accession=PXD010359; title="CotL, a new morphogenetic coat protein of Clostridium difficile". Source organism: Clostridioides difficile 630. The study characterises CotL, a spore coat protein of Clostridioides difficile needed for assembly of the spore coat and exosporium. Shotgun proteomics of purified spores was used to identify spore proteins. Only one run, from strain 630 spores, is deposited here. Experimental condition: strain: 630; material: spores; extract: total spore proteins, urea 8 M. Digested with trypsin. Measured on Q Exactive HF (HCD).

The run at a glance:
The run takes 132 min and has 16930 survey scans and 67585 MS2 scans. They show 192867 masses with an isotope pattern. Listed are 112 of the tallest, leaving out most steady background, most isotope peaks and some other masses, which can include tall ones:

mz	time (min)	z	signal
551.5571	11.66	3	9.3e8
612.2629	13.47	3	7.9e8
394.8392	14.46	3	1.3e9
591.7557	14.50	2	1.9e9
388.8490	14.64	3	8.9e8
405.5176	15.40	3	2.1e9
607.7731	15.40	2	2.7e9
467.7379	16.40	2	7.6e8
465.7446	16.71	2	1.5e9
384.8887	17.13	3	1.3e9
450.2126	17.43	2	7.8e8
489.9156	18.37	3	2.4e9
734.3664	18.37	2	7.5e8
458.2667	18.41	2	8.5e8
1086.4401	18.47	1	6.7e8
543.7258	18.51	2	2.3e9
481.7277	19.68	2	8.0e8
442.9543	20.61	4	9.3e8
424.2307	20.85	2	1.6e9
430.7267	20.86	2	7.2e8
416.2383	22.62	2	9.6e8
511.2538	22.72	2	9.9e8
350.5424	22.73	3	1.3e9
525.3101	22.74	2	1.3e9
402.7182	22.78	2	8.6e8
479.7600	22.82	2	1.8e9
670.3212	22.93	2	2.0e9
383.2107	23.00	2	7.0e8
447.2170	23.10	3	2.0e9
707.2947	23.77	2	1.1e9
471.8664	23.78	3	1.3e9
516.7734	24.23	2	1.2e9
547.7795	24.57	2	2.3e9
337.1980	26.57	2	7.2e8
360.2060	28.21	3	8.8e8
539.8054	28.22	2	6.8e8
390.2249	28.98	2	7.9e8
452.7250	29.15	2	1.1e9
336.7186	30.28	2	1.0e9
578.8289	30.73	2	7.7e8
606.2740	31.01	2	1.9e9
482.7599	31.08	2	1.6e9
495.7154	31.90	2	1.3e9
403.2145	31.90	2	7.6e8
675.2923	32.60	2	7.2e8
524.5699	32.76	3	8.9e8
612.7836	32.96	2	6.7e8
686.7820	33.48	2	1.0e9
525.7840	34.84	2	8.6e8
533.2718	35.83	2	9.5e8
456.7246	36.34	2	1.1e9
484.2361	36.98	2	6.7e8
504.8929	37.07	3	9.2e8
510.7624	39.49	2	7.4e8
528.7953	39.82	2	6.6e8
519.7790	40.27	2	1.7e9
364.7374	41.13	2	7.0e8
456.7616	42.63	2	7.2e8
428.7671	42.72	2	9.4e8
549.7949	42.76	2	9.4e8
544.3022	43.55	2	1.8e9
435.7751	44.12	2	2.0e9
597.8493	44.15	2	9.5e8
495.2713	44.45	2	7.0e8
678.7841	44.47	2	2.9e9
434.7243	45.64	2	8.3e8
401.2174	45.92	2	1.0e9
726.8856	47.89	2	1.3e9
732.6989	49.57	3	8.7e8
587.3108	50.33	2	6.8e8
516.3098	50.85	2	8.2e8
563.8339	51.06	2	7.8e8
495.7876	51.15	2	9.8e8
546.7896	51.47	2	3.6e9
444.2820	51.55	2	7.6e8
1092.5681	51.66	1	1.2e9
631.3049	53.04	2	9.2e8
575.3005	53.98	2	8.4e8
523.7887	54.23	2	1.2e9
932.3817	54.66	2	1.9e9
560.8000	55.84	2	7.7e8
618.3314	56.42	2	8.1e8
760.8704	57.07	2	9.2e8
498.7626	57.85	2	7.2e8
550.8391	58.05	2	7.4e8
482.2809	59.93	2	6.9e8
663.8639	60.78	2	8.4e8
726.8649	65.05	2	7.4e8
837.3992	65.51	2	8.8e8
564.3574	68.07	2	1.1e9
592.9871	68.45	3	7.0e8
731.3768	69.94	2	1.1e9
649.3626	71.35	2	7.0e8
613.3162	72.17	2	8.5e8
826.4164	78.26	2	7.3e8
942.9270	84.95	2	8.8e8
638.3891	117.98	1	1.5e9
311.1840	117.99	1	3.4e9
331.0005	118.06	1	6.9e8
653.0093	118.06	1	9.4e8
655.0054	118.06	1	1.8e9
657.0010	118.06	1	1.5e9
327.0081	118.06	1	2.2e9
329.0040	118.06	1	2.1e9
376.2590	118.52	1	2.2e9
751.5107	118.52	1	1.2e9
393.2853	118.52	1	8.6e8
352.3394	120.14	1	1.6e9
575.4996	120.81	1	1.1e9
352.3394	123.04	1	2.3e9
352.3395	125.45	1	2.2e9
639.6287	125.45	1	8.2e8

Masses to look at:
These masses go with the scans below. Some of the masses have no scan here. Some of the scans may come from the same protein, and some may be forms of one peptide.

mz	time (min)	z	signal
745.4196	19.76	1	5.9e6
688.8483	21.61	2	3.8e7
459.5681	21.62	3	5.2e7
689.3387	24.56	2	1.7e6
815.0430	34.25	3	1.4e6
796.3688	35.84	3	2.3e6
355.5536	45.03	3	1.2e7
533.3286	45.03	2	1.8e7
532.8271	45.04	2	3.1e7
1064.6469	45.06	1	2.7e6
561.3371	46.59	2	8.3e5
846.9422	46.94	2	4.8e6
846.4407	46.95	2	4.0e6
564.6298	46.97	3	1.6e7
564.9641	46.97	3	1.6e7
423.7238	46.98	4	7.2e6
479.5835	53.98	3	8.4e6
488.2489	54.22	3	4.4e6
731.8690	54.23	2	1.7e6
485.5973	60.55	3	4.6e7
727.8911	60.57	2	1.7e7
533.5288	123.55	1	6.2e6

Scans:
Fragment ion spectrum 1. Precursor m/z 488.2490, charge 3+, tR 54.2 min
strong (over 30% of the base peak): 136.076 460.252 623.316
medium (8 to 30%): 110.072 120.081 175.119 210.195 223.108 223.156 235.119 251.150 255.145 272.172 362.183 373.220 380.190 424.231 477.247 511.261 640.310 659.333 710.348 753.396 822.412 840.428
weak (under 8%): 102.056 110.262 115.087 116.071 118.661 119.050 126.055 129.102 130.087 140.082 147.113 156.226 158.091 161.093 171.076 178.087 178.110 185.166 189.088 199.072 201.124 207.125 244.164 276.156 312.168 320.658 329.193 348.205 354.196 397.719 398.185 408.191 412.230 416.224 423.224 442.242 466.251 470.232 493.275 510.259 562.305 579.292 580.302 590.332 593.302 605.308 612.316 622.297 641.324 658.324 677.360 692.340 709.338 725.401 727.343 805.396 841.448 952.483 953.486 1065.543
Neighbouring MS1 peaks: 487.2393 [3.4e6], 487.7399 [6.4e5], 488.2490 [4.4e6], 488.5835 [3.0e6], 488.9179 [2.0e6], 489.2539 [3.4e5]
Fragment ions:
* 175.12 = y1 +R
* 272.17 = y2 +P
* 373.22 = y3 +T
* 460.25 = y4 +S
* 623.32 = y5 +Y
* 710.35 = y6 +S
* 952.48 = y8 +EL
* 398.19 = b3 +YPH
* 511.26 = b4 +I
* 640.31 = b5 +E
* 320.66 = b5++
* 753.40 = b6 +L
* 840.43 = b7 +S
* 158.09 = y1-NH3
* 255.15 = y2-NH3
* 178.11 = y3-H2O++
* 442.24 = y4-H2O
* 605.31 = y5-H2O
* 692.34 = y6-H2O
* 593.30 = y10-NH3++
* 622.30 = b5-H2O
* 822.41 = b7-H2O
* 612.32 = a5
* 725.40 = a6
* 161.09 = int(ST-CO)
* 171.08 = int(ST-H2O)
* 189.09 = int(ST)
* 201.12 = int(LS)
* 207.13 = int(PH-CO)
* 223.16 = int(HI-CO)
* 235.12 = int(PH)
* 251.15 = int(HI)
* 348.21 = int(PHI)
* 477.25 = int(PHIE)
* 493.28 = int(HIEL)
* 590.33 = int(PHIEL)
* 677.36 = int(PHIELS)
* 102.06 = Imm-E
* 110.07 = Imm-H
* 136.08 = Imm-Y
* 953.49 = y8 iso1
Interpretation: YPHIELSYSTPR
Estimated confidence: near certain, 99%
Protein: Thiamine biosynthesis protein ThiH (thiH, Q186R5)

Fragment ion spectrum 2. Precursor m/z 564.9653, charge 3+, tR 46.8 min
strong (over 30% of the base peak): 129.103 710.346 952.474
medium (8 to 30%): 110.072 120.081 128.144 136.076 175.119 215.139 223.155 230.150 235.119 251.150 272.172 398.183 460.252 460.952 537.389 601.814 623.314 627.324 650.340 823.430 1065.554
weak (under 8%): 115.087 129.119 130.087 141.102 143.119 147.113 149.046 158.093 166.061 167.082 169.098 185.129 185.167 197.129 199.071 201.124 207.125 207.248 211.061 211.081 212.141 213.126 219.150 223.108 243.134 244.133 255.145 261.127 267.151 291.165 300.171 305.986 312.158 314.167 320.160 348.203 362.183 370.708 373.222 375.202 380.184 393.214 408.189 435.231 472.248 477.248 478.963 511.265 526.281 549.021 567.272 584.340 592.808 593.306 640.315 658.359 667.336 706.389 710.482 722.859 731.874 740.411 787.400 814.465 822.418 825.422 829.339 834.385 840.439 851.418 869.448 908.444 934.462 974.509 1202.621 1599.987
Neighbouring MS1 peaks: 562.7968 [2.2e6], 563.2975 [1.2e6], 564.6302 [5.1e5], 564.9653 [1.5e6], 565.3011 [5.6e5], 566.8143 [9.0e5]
Fragment ions:
* 175.12 = y1 +R
* 272.17 = y2 +P
* 373.22 = y3 +T
* 460.25 = y4 +S
* 623.31 = y5 +Y
* 312.16 = y5++
* 710.35 = y6 +S
* 823.43 = y7 +L
* 952.47 = y8 +E
* 1065.55 = y9 +I
* 1202.62 = y10 +H
* 601.81 = y10++
* 650.34 = y11++ +P
* 731.87 = y12++ +Y
* 230.15 = b2 +TK
* 393.21 = b3 +Y
* 627.32 = b5 +PH
* 314.17 = b5++
* 740.41 = b6 +I
* 370.71 = b6++
* 869.45 = b7 +E
* 435.23 = b7++
* 158.09 = y1-NH3
* 255.15 = y2-NH3
* 934.46 = y8-H2O
* 592.81 = y10-H2O++
* 593.31 = y10-NH3++
* 722.86 = y12-H2O++
* 787.40 = y13-NH3++
* 212.14 = b2-H2O
* 213.13 = b2-NH3
* 375.20 = b3-H2O
* 526.28 = b9-H2O++
* 201.12 = int(LS)
* 207.13 = int(PH-CO)
* 215.14 = int(IE-CO)
* 223.16 = int(HI-CO)
* 235.12 = int(PH)
* 243.13 = int(IE)
* 251.15 = int(HI)
* 348.20 = int(PHI)
* 398.18 = int(YPH)
* 477.25 = int(PHIE)
* 511.27 = int(YPHI)
* 110.07 = Imm-H
* 136.08 = Imm-Y
Interpretation: TKYPHIELSYSTPR via the M+1 peak
Estimated confidence: near certain, 99%
Protein: Thiamine biosynthesis protein ThiH (thiH, Q186R5)

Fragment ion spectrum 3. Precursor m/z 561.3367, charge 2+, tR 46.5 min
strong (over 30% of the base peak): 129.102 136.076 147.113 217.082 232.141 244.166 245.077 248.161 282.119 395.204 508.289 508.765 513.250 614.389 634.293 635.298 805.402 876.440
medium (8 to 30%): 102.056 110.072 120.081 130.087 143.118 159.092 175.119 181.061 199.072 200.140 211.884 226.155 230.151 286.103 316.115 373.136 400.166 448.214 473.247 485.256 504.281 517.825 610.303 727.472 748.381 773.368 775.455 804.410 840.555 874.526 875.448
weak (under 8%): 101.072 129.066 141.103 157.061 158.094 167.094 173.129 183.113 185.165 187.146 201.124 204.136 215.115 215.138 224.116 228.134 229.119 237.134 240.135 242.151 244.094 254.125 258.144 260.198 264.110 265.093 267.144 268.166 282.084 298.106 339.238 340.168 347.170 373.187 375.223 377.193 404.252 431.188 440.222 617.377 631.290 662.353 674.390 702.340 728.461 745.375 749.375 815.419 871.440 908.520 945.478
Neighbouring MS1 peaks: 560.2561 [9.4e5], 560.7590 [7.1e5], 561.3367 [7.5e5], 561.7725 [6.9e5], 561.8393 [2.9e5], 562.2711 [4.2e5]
Fragment ions:
* 147.11 = y1 +K
* 248.16 = y2 +T
* 404.25 = y4 +GV
* 614.39 = y6 +PL
* 727.47 = y7 +I
* 840.56 = y8 +I
* 517.83 = y9++ +H(cam)
* 282.12 = b2 +SH(cam)
* 395.20 = b3 +I
* 508.29 = b4 +I
* 775.46 = b7 +PLG
* 874.53 = b8 +V
* 129.10 = y1-H2O
* 130.09 = y1-NH3
* 230.15 = y2-H2O
* 264.11 = b2-H2O
* 377.19 = b3-H2O
* 254.13 = a2
* 240.14 = int(GVT-H2O)
* 258.14 = int(GVT)
* 268.17 = int(PLG)
* 110.07 = Imm-H
Interpretation: SH(cam)IIPLGVTK
Estimated confidence: likely, 65%
Lower-ranked matches: (cam)-SHIIPLGVTK [long shot, 5%]; something unlisted [long shot, 30%]
The fragments leave the site open.
Protein: Thiamine biosynthesis protein ThiH (thiH, Q186R5), if the peptide is right

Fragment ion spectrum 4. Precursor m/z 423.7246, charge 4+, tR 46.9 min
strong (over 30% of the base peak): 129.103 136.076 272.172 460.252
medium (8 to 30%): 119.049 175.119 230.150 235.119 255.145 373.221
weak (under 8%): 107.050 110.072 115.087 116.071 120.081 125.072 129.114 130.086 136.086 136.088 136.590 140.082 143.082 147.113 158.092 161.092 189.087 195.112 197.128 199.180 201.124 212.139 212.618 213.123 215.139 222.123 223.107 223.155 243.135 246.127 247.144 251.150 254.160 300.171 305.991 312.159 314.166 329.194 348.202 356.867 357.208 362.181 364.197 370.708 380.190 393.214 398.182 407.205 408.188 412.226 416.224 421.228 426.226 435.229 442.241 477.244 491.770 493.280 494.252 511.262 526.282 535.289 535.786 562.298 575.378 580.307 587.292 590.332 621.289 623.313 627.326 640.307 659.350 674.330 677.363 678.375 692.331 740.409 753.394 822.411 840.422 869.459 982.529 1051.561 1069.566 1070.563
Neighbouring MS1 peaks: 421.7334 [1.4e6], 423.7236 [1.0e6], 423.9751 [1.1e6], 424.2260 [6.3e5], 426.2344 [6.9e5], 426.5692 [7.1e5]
Compared with scan 1, this peptide measures about 229.14 Da heavier. The peaks in common include scan 1's y1, y2, y3, y4 and y5. Shifted by that mass, divided by the ion's charge: that scan's b3 to 627.33 (b5 here), b4 to 740.41 (b6 here), b5 to 869.46 (b7 here), b5++ to 435.23 (b7++ here), b6 to 982.53 (b8 here).
Fragment ions:
* 175.12 = y1 +R
* 272.17 = y2 +P
* 136.59 = y2++
* 373.22 = y3 +T
* 460.25 = y4 +S
* 623.31 = y5 +Y
* 312.16 = y5++
* 230.15 = b2 +TK
* 393.21 = b3 +Y
* 627.33 = b5 +PH
* 314.17 = b5++
* 740.41 = b6 +I
* 370.71 = b6++
* 869.46 = b7 +E
* 435.23 = b7++
* 982.53 = b8 +L
* 491.77 = b8++
* 1069.57 = b9 +S
* 535.29 = b9++
* 158.09 = y1-NH3
* 254.16 = y2-H2O
* 255.15 = y2-NH3
* 442.24 = y4-H2O
* 692.33 = y6-H2O
* 212.14 = b2-H2O
* 213.12 = b2-NH3
* 426.23 = b7-H2O++
* 1051.56 = b9-H2O
* 526.28 = b9-H2O++
* 161.09 = int(ST-CO)
* 189.09 = int(ST)
* 201.12 = int(LS)
* 215.14 = int(IE-CO)
* 223.16 = int(HI-CO)
* 235.12 = int(PH)
* 243.14 = int(IE)
* 251.15 = int(HI)
* 348.20 = int(PHI)
* 362.18 = int(HIE-H2O)
* 380.19 = int(HIE)
* 398.18 = int(YPH)
* 477.24 = int(PHIE)
* 493.28 = int(HIEL)
* 590.33 = int(PHIEL)
* 677.36 = int(PHIELS)
* 110.07 = Imm-H
* 129.11 = Imm-R
* 136.08 = Imm-Y
Interpretation: TKYPHIELSYSTPR
Estimated confidence: near certain, 98%
Protein: Thiamine biosynthesis protein ThiH (thiH, Q186R5)

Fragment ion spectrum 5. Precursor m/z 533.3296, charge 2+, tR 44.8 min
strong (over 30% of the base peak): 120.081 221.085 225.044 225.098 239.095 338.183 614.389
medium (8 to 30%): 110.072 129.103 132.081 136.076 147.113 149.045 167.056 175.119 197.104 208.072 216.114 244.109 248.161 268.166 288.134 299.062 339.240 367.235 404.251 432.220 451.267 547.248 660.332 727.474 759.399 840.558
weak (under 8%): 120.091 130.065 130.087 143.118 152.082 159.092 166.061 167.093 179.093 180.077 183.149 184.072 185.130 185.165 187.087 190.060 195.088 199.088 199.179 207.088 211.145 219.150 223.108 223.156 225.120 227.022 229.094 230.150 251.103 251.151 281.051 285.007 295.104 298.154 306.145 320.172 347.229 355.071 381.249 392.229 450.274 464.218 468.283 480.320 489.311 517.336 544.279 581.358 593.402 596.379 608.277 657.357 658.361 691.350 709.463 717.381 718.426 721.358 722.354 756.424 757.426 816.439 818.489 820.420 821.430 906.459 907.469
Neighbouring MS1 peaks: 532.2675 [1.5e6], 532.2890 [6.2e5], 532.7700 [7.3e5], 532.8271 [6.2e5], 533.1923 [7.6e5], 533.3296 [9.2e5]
Fragment ions:
* 147.11 = y1 +K
* 248.16 = y2 +T
* 347.23 = y3 +V
* 404.25 = y4 +G
* 517.34 = y5 +L
* 614.39 = y6 +P
* 727.47 = y7 +I
* 840.56 = y8 +I
* 489.31 = y9++ +H
* 225.10 = b2 +SH
* 338.18 = b3 +I
* 451.27 = b4 +I
* 718.43 = b7 +PLG
* 129.10 = y1-H2O
* 130.09 = y1-NH3
* 230.15 = y2-H2O
* 596.38 = y6-H2O
* 709.46 = y7-H2O
* 207.09 = b2-H2O
* 320.17 = b3-H2O
* 197.10 = a2
* 268.17 = int(PLG)
* 367.24 = int(PLGV)
* 381.25 = int(IPLG)
* 468.28 = int(PLGVT)
* 110.07 = Imm-H
Interpretation: SHIIPLGVTK via the M+1 peak
Estimated confidence: near certain, 99%
Protein: Thiamine biosynthesis protein ThiH (thiH, Q186R5)

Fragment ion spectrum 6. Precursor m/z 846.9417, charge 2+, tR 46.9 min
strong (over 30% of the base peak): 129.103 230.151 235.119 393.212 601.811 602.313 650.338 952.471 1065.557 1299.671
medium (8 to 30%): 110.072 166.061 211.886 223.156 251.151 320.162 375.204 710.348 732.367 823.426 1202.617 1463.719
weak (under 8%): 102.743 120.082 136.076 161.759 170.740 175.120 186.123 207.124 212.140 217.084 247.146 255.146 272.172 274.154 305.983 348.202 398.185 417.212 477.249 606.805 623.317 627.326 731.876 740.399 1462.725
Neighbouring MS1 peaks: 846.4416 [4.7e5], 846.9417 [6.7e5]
Fragment ions:
* 175.12 = y1 +R
* 272.17 = y2 +P
* 623.32 = y5 +YST
* 710.35 = y6 +S
* 823.43 = y7 +L
* 952.47 = y8 +E
* 1065.56 = y9 +I
* 1202.62 = y10 +H
* 601.81 = y10++
* 1299.67 = y11 +P
* 650.34 = y11++
* 1462.73 = y12 +Y
* 731.88 = y12++
* 230.15 = b2 +TK
* 393.21 = b3 +Y
* 627.33 = b5 +PH
* 740.40 = b6 +I
* 255.15 = y2-NH3
* 212.14 = b2-H2O
* 375.20 = b3-H2O
* 207.12 = int(PH-CO)
* 223.16 = int(HI-CO)
* 235.12 = int(PH)
* 251.15 = int(HI)
* 348.20 = int(PHI)
* 398.19 = int(YPH)
* 477.25 = int(PHIE)
* 110.07 = Imm-H
* 136.08 = Imm-Y
* 602.31 = y10++ iso1
* 1463.72 = y12 iso1
Interpretation: TKYPHIELSYSTPR via the M+1 peak
Estimated confidence: near certain, 99%
Protein: Thiamine biosynthesis protein ThiH (thiH, Q186R5)

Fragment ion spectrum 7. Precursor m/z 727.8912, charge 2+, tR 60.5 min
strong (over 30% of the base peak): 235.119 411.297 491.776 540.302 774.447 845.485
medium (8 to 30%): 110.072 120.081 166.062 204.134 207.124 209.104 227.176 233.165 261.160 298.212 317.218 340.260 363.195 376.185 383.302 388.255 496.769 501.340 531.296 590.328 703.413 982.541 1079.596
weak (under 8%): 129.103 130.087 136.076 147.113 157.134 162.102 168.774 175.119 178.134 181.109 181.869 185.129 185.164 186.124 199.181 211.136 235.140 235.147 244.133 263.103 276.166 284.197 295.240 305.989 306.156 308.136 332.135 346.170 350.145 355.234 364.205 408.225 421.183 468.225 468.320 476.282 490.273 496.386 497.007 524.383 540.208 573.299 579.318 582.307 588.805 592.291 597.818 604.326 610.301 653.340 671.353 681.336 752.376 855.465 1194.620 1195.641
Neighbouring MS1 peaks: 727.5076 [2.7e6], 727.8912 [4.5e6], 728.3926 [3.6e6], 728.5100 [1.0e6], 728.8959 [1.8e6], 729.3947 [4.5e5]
Fragment ions:
* 175.12 = y1 +R
* 276.17 = y2 +T
* 363.20 = y3 +S
* 476.28 = y4 +I
* 590.33 = y5 +N
* 703.41 = y6 +I
* 774.45 = y7 +A
* 845.49 = y8 +A
* 982.54 = y9 +H
* 491.78 = y9++
* 1079.60 = y10 +P
* 540.30 = y10++
* 1194.62 = y11 +D
* 597.82 = y11++
* 671.35 = y12++ +F
* 261.16 = b2 +LF
* 376.19 = b3 +D
* 610.30 = b5 +PH
* 681.34 = b6 +A
* 752.38 = b7 +A
* 346.17 = y3-NH3
* 573.30 = y5-NH3
* 531.30 = y10-H2O++
* 588.81 = y11-H2O++
* 592.29 = b5-H2O
* 233.17 = a2
* 582.31 = a5
* 653.34 = a6
* 157.13 = int(AI-CO)
* 181.11 = int(HA-CO)
* 185.13 = int(AI)
* 207.12 = int(PH-CO)
* 209.10 = int(HA)
* 235.12 = int(PH)
* 263.10 = int(FD)
* 306.16 = int(PHA)
* 350.15 = int(DPH)
* 421.18 = int(DPHA)
* 110.07 = Imm-H
* 120.08 = Imm-F
Interpretation: LFDPHAAINISTR
Estimated confidence: near certain, 99%
Protein: Thiamine biosynthesis protein ThiH (thiH, Q186R5)

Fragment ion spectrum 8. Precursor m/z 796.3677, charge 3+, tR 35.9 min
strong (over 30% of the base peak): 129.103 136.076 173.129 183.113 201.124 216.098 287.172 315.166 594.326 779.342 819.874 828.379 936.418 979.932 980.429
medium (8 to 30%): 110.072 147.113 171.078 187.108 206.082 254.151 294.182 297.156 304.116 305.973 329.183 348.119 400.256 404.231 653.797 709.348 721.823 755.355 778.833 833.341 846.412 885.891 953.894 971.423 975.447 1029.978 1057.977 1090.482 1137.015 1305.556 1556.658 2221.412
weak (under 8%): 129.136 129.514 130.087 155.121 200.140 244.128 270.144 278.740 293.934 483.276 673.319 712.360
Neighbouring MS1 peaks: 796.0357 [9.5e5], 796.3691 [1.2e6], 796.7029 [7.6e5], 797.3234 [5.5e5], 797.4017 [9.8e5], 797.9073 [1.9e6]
Fragment ions:
* 147.11 = y1 +K
* 294.18 = y2 +F
* 594.33 = y5 +TAQ
* 709.35 = y6 +D
* 846.41 = y7 +H
* 975.45 = y8 +E
* 1090.48 = y9 +D
* 1305.56 = y11 +SQ
* 721.82 = y12++ +H
* 1556.66 = y14 +GG
* 778.83 = y14++
* 828.38 = y15++ +V
* 885.89 = y16++ +D
* 936.42 = y17++ +T
* 979.93 = y18++ +S
* 1057.98 = y20++ +GV
* 1137.02 = y22++ +SA
* 201.12 = b2 +LS
* 329.18 = b4 +AG
* 129.10 = y1-H2O
* 130.09 = y1-NH3
* 404.23 = y3-H2O
* 819.87 = y15-NH3++
* 971.42 = y18-NH3++
* 183.11 = b2-H2O
* 254.15 = b3-H2O
* 173.13 = a2
* 187.11 = int(VS)
* 216.10 = int(SQ)
* 244.13 = int(GVS)
* 304.12 = int(STD)
* 315.17 = int(SAGV)
* 110.07 = Imm-H
* 779.34 = y14++ iso1
* 980.43 = y18++ iso1
Interpretation: LSAGVSTDVGGHSQDEHDTAQFK via the M+1 peak
Estimated confidence: near certain, 99%
Protein: Thiamine biosynthesis protein ThiH (thiH, Q186R5)

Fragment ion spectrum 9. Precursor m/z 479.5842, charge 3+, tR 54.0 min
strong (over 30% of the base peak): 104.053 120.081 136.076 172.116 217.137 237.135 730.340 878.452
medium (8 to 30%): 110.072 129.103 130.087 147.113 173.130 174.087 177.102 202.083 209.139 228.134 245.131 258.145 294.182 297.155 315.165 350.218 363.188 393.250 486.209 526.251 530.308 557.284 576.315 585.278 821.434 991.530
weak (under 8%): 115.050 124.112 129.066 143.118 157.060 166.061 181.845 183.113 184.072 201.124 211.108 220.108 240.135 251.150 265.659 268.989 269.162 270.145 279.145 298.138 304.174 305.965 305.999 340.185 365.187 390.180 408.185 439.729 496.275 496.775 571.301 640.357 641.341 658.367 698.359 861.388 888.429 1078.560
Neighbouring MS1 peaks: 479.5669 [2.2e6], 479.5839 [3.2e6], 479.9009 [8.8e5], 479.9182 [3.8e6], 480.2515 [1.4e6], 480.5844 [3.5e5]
Fragment ions:
* 147.11 = y1 +K
* 294.18 = y2 +F
* 393.25 = y3 +V
* 530.31 = y4 +H
* 265.66 = y4++
* 658.37 = y5 +Q
* 821.43 = y6 +Y
* 878.45 = y7 +G
* 439.73 = y7++
* 991.53 = y8 +I
* 496.28 = y8++
* 1078.56 = y9 +S
* 245.13 = b2 +ML
* 129.10 = y1-H2O
* 130.09 = y1-NH3
* 641.34 = y5-NH3
* 217.14 = a2
* 173.13 = int(SI-CO)
* 174.09 = int(NS-CO)
* 183.11 = int(SI-H2O)
* 184.07 = int(NS-H2O)
* 201.12 = int(SI)
* 202.08 = int(NS)
* 209.14 = int(HV-CO)
* 228.13 = int(LN)
* 237.14 = int(HV)
* 240.14 = int(SIG-H2O)
* 258.15 = int(SIG)
* 297.16 = int(LNS-H2O)
* 315.17 = int(LNS)
* 486.21 = int(GYQH)
* 104.05 = Imm-M
* 110.07 = Imm-H
* 120.08 = Imm-F
* 136.08 = Imm-Y
* 496.78 = y8++ iso1
Interpretation: MLNSIGYQHVFK
Estimated confidence: near certain, 99%
Protein: Thiamine biosynthesis protein ThiH (thiH, Q186R5)

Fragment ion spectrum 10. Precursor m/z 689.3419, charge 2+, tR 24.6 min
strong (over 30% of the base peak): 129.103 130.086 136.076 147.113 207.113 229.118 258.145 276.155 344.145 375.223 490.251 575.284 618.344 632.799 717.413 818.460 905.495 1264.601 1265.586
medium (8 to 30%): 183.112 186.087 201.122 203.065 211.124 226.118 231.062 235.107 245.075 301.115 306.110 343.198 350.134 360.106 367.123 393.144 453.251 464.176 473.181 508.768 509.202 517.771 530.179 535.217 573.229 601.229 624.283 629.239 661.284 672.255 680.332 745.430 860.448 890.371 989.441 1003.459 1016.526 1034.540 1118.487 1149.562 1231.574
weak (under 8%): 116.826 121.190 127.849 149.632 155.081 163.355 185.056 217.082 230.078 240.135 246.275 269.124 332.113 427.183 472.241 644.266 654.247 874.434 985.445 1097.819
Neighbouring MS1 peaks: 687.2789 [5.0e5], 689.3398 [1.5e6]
Fragment ions:
* 147.11 = y1 +K
* 276.16 = y2 +E
* 375.22 = y3 +V
* 490.25 = y4 +D
* 618.34 = y5 +K
* 717.41 = y6 +V
* 818.46 = y7 +T
* 905.50 = y8 +S
* 453.25 = y8++
* 1034.54 = y9 +E
* 517.77 = y9++
* 1149.56 = y10 +D
* 575.28 = y10++
* 1264.60 = y11 +N(deam)
* 632.80 = y11++
* 229.12 = b2 +IN(deam)
* 344.15 = b3 +D
* 473.18 = b4 +E
* 1003.46 = b9
* 1231.57 = b11 +VE
* 129.10 = y1-H2O
* 130.09 = y1-NH3
* 258.15 = y2-H2O
* 472.24 = y4-H2O
* 1016.53 = y9-H2O
* 508.77 = y9-H2O++
* 624.28 = y11-NH3++
* 985.45 = b9-H2O
* 201.12 = a2
* 680.33 = precursor-H2O++
* 203.07 = int(N(deam)D-CO)
* 217.08 = int(ES)
* 231.06 = int(N(deam)D)
* 245.08 = int(DE)
* 343.20 = int(VKD)
* 360.11 = int(N(deam)DE)
Interpretation: IN(deam)DESTVKDVEK
Estimated confidence: near certain, 99%
Protein: Thiamine biosynthesis protein ThiH (thiH, Q186R5)

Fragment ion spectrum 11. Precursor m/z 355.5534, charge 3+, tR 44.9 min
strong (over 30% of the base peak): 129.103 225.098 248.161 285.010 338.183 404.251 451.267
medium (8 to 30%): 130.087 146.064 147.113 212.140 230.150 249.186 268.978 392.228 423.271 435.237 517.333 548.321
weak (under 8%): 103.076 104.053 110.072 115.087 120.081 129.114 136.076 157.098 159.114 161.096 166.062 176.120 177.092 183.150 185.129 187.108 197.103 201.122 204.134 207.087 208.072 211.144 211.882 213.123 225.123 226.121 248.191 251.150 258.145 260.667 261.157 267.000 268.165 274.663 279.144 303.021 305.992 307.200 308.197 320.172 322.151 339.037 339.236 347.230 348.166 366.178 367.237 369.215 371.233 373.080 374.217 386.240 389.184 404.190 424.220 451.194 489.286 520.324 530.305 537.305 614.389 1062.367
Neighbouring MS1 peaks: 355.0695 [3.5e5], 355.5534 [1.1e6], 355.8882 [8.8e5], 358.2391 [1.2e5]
Fragment ions:
* 147.11 = y1 +K
* 248.16 = y2 +T
* 347.23 = y3 +V
* 404.25 = y4 +G
* 517.33 = y5 +L
* 614.39 = y6 +P
* 225.10 = b2 +SH
* 338.18 = b3 +I
* 451.27 = b4 +I
* 548.32 = b5 +P
* 274.66 = b5++
* 129.10 = y1-H2O
* 130.09 = y1-NH3
* 230.15 = y2-H2O
* 386.24 = y4-H2O
* 207.09 = b2-H2O
* 320.17 = b3-H2O
* 530.31 = b5-H2O
* 197.10 = a2
* 423.27 = a4
* 520.32 = a5
* 157.10 = int(GV)
* 183.15 = int(IP-CO)
* 201.12 = int(VT)
* 211.14 = int(IP)
* 251.15 = int(HI)
* 258.15 = int(GVT)
* 268.17 = int(PLG)
* 367.24 = int(PLGV)
* 110.07 = Imm-H
Interpretation: SHIIPLGVTK
Estimated confidence: near certain, 99%
Protein: Thiamine biosynthesis protein ThiH (thiH, Q186R5)

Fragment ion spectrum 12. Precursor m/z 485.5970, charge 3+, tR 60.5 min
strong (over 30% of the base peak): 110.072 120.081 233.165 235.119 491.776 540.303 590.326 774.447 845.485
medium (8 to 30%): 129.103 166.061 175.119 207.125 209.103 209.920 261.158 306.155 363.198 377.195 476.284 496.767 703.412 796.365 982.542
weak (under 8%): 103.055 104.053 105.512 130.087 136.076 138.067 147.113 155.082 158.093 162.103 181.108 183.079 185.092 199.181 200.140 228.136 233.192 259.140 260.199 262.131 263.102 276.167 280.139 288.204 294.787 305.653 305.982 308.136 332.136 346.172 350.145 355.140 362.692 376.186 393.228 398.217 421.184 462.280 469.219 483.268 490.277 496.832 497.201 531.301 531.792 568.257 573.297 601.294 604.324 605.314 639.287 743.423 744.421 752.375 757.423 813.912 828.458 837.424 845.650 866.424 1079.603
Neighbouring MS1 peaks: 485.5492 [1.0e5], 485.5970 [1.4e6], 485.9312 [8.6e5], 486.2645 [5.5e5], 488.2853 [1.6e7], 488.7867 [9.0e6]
The same neutral mass as scan 7, at another charge and at about the same time. Recurring here: scan 7's y5, y6, y7, y8, y9, y9++, y10 and y10++.
Fragment ions:
* 175.12 = y1 +R
* 276.17 = y2 +T
* 363.20 = y3 +S
* 476.28 = y4 +I
* 590.33 = y5 +N
* 703.41 = y6 +I
* 774.45 = y7 +A
* 845.49 = y8 +A
* 982.54 = y9 +H
* 491.78 = y9++
* 1079.60 = y10 +P
* 540.30 = y10++
* 261.16 = b2 +LF
* 376.19 = b3 +D
* 305.65 = b5++ +PH
* 752.38 = b7 +AA
* 158.09 = y1-NH3
* 259.14 = y2-NH3
* 346.17 = y3-NH3
* 573.30 = y5-NH3
* 757.42 = y7-NH3
* 828.46 = y8-NH3
* 483.27 = y9-NH3++
* 531.30 = y10-H2O++
* 531.79 = y10-NH3++
* 233.17 = a2
* 181.11 = int(HA-CO)
* 200.14 = int(IN-CO)
* 207.13 = int(PH-CO)
* 209.10 = int(HA)
* 228.14 = int(IN)
* 235.12 = int(PH)
* 263.10 = int(FD)
* 280.14 = int(HAA)
* 306.16 = int(PHA)
* 350.15 = int(DPH)
* 377.20 = int(PHAA)
* 393.23 = int(HAAI)
* 421.18 = int(DPHA)
* 490.28 = int(PHAAI)
* 604.32 = int(PHAAIN)
* 110.07 = Imm-H
* 120.08 = Imm-F
Interpretation: LFDPHAAINISTR
Estimated confidence: near certain, 99%
Protein: Thiamine biosynthesis protein ThiH (thiH, Q186R5)

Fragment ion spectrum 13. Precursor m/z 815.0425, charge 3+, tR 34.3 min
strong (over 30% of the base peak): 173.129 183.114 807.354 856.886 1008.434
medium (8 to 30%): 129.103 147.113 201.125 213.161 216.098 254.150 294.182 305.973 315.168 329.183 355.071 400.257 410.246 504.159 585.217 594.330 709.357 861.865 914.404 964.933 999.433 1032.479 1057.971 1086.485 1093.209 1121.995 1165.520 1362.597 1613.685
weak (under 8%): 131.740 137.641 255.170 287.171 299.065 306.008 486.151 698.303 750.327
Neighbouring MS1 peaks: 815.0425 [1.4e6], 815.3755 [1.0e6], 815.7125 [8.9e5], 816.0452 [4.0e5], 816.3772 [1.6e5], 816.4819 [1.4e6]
Fragment ions:
* 147.11 = y1 +K
* 294.18 = y2 +F
* 594.33 = y5 +TAQ
* 709.36 = y6 +D
* 1032.48 = y8 +EH(cam)
* 1362.60 = y11 +SQD
* 750.33 = y12++ +H
* 1613.69 = y14 +GG
* 807.35 = y14++
* 856.89 = y15++ +V
* 914.40 = y16++ +D
* 964.93 = y17++ +T
* 1008.43 = y18++ +S
* 1057.97 = y19++ +V
* 1086.49 = y20++ +G
* 1122.00 = y21++ +A
* 1165.52 = y22++ +S
* 201.13 = b2 +LS
* 329.18 = b4 +AG
* 129.10 = y1-H2O
* 999.43 = y18-H2O++
* 183.11 = b2-H2O
* 254.15 = b3-H2O
* 410.25 = b5-H2O
* 173.13 = a2
* 216.10 = int(SQ)
* 315.17 = int(SAGV)
Interpretation: LSAGVSTDVGGHSQDEH(cam)DTAQFK
Estimated confidence: likely, 65%
Lower-ranked matches: LSAGVSTDVGGHSQDE(cam)HDTAQFK [long shot, 10%]; something unlisted [long shot, 25%]
The fragments leave the site open.
Protein: Thiamine biosynthesis protein ThiH (thiH, Q186R5), if the peptide is right

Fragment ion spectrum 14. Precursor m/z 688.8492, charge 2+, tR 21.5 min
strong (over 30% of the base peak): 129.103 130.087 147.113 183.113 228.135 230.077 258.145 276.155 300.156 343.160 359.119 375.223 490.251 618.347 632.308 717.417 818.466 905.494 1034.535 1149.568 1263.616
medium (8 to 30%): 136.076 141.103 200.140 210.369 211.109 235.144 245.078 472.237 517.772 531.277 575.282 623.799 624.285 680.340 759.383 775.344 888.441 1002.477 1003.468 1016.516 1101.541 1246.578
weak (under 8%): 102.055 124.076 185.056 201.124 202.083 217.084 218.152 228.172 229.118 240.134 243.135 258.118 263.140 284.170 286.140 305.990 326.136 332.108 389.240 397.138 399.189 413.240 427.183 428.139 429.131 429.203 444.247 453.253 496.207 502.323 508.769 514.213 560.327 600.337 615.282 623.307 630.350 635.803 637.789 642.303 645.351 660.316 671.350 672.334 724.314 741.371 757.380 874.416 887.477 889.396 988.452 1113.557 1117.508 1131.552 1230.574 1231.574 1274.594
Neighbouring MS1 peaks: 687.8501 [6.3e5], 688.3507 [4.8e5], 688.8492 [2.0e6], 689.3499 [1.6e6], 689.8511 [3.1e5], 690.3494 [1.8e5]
Against scan 10, this peptide measures about 0.99 Da lighter. The peaks in common include that scan's y6, y7, y8, y8++, y9, y9++, y10 and y10++. Shifted by that mass: that scan's b2 to 228.14, b3 to 343.16, b9 to 1002.48, b11 to 1230.57, y11 to 1263.62.
Fragment ions:
* 147.11 = y1 +K
* 276.16 = y2 +E
* 375.22 = y3 +V
* 490.25 = y4 +D
* 618.35 = y5 +K
* 717.42 = y6 +V
* 818.47 = y7 +T
* 905.49 = y8 +S
* 453.25 = y8++
* 1034.54 = y9 +E
* 517.77 = y9++
* 1149.57 = y10 +D
* 575.28 = y10++
* 1263.62 = y11 +N
* 632.31 = y11++
* 228.14 = b2 +IN
* 343.16 = b3 +D
* 1002.48 = b9
* 1101.54 = b10 +V
* 1230.57 = b11 +E
* 129.10 = y1-H2O
* 130.09 = y1-NH3
* 258.15 = y2-H2O
* 472.24 = y4-H2O
* 600.34 = y5-H2O
* 887.48 = y8-H2O
* 444.25 = y8-H2O++
* 1016.52 = y9-H2O
* 508.77 = y9-H2O++
* 1131.55 = y10-H2O
* 1246.58 = y11-NH3
* 623.31 = y11-H2O++
* 623.80 = y11-NH3++
* 211.11 = b2-NH3
* 326.14 = b3-NH3
* 200.14 = a2
* 680.34 = precursor-NH3++
* 183.11 = int(TV-H2O)
* 201.12 = int(TV)
* 202.08 = int(ND-CO)
* 217.08 = int(ES)
* 228.17 = int(VK)
* 229.12 = int(VE)
* 230.08 = int(ND)
* 245.08 = int(DE)
* 332.11 = int(DES)
* 359.12 = int(NDE)
* 102.06 = Imm-E
* 1231.57 = b11 iso1
Interpretation: INDESTVKDVEK
Estimated confidence: near certain, 99%
Protein: Thiamine biosynthesis protein ThiH (thiH, Q186R5)

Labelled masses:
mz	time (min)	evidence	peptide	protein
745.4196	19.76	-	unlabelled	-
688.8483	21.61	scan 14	INDESTVKDVEK	thiH
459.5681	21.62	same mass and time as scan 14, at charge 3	INDESTVKDVEK	thiH
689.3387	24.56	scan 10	IN(deam)DESTVKDVEK	thiH
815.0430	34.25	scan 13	LSAGVSTDVGGHSQDEH(cam)DTAQFK (uncertain)	thiH, if the peptide is right
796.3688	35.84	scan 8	LSAGVSTDVGGHSQDEHDTAQFK via the M+1 peak	thiH
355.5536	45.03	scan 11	SHIIPLGVTK	thiH
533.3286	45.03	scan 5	SHIIPLGVTK via the M+1 peak	thiH
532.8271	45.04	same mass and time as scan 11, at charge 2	SHIIPLGVTK	thiH
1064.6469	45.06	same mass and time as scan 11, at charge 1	SHIIPLGVTK	thiH
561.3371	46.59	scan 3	SH(cam)IIPLGVTK (uncertain)	thiH, if the peptide is right
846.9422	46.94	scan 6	TKYPHIELSYSTPR via the M+1 peak	thiH
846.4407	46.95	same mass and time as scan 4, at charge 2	TKYPHIELSYSTPR	thiH
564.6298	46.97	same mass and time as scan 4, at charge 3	TKYPHIELSYSTPR	thiH
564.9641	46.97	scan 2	TKYPHIELSYSTPR via the M+1 peak	thiH
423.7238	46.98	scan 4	TKYPHIELSYSTPR	thiH
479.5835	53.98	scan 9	MLNSIGYQHVFK	thiH
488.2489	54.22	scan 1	YPHIELSYSTPR	thiH
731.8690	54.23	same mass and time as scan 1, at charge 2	YPHIELSYSTPR	thiH
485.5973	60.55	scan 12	LFDPHAAINISTR	thiH
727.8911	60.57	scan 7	LFDPHAAINISTR	thiH
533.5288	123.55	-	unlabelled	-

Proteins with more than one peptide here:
- Scans 1, 2, 4, 5, 6, 7, 8, 9, 10, 11, 12 and 14: 7 peptides of Thiamine biosynthesis protein ThiH (thiH, Q186R5). These scans cover residues 246-259, 287-299 and 306-362 of its 367 residues. Scans 3 and 13 may belong here too.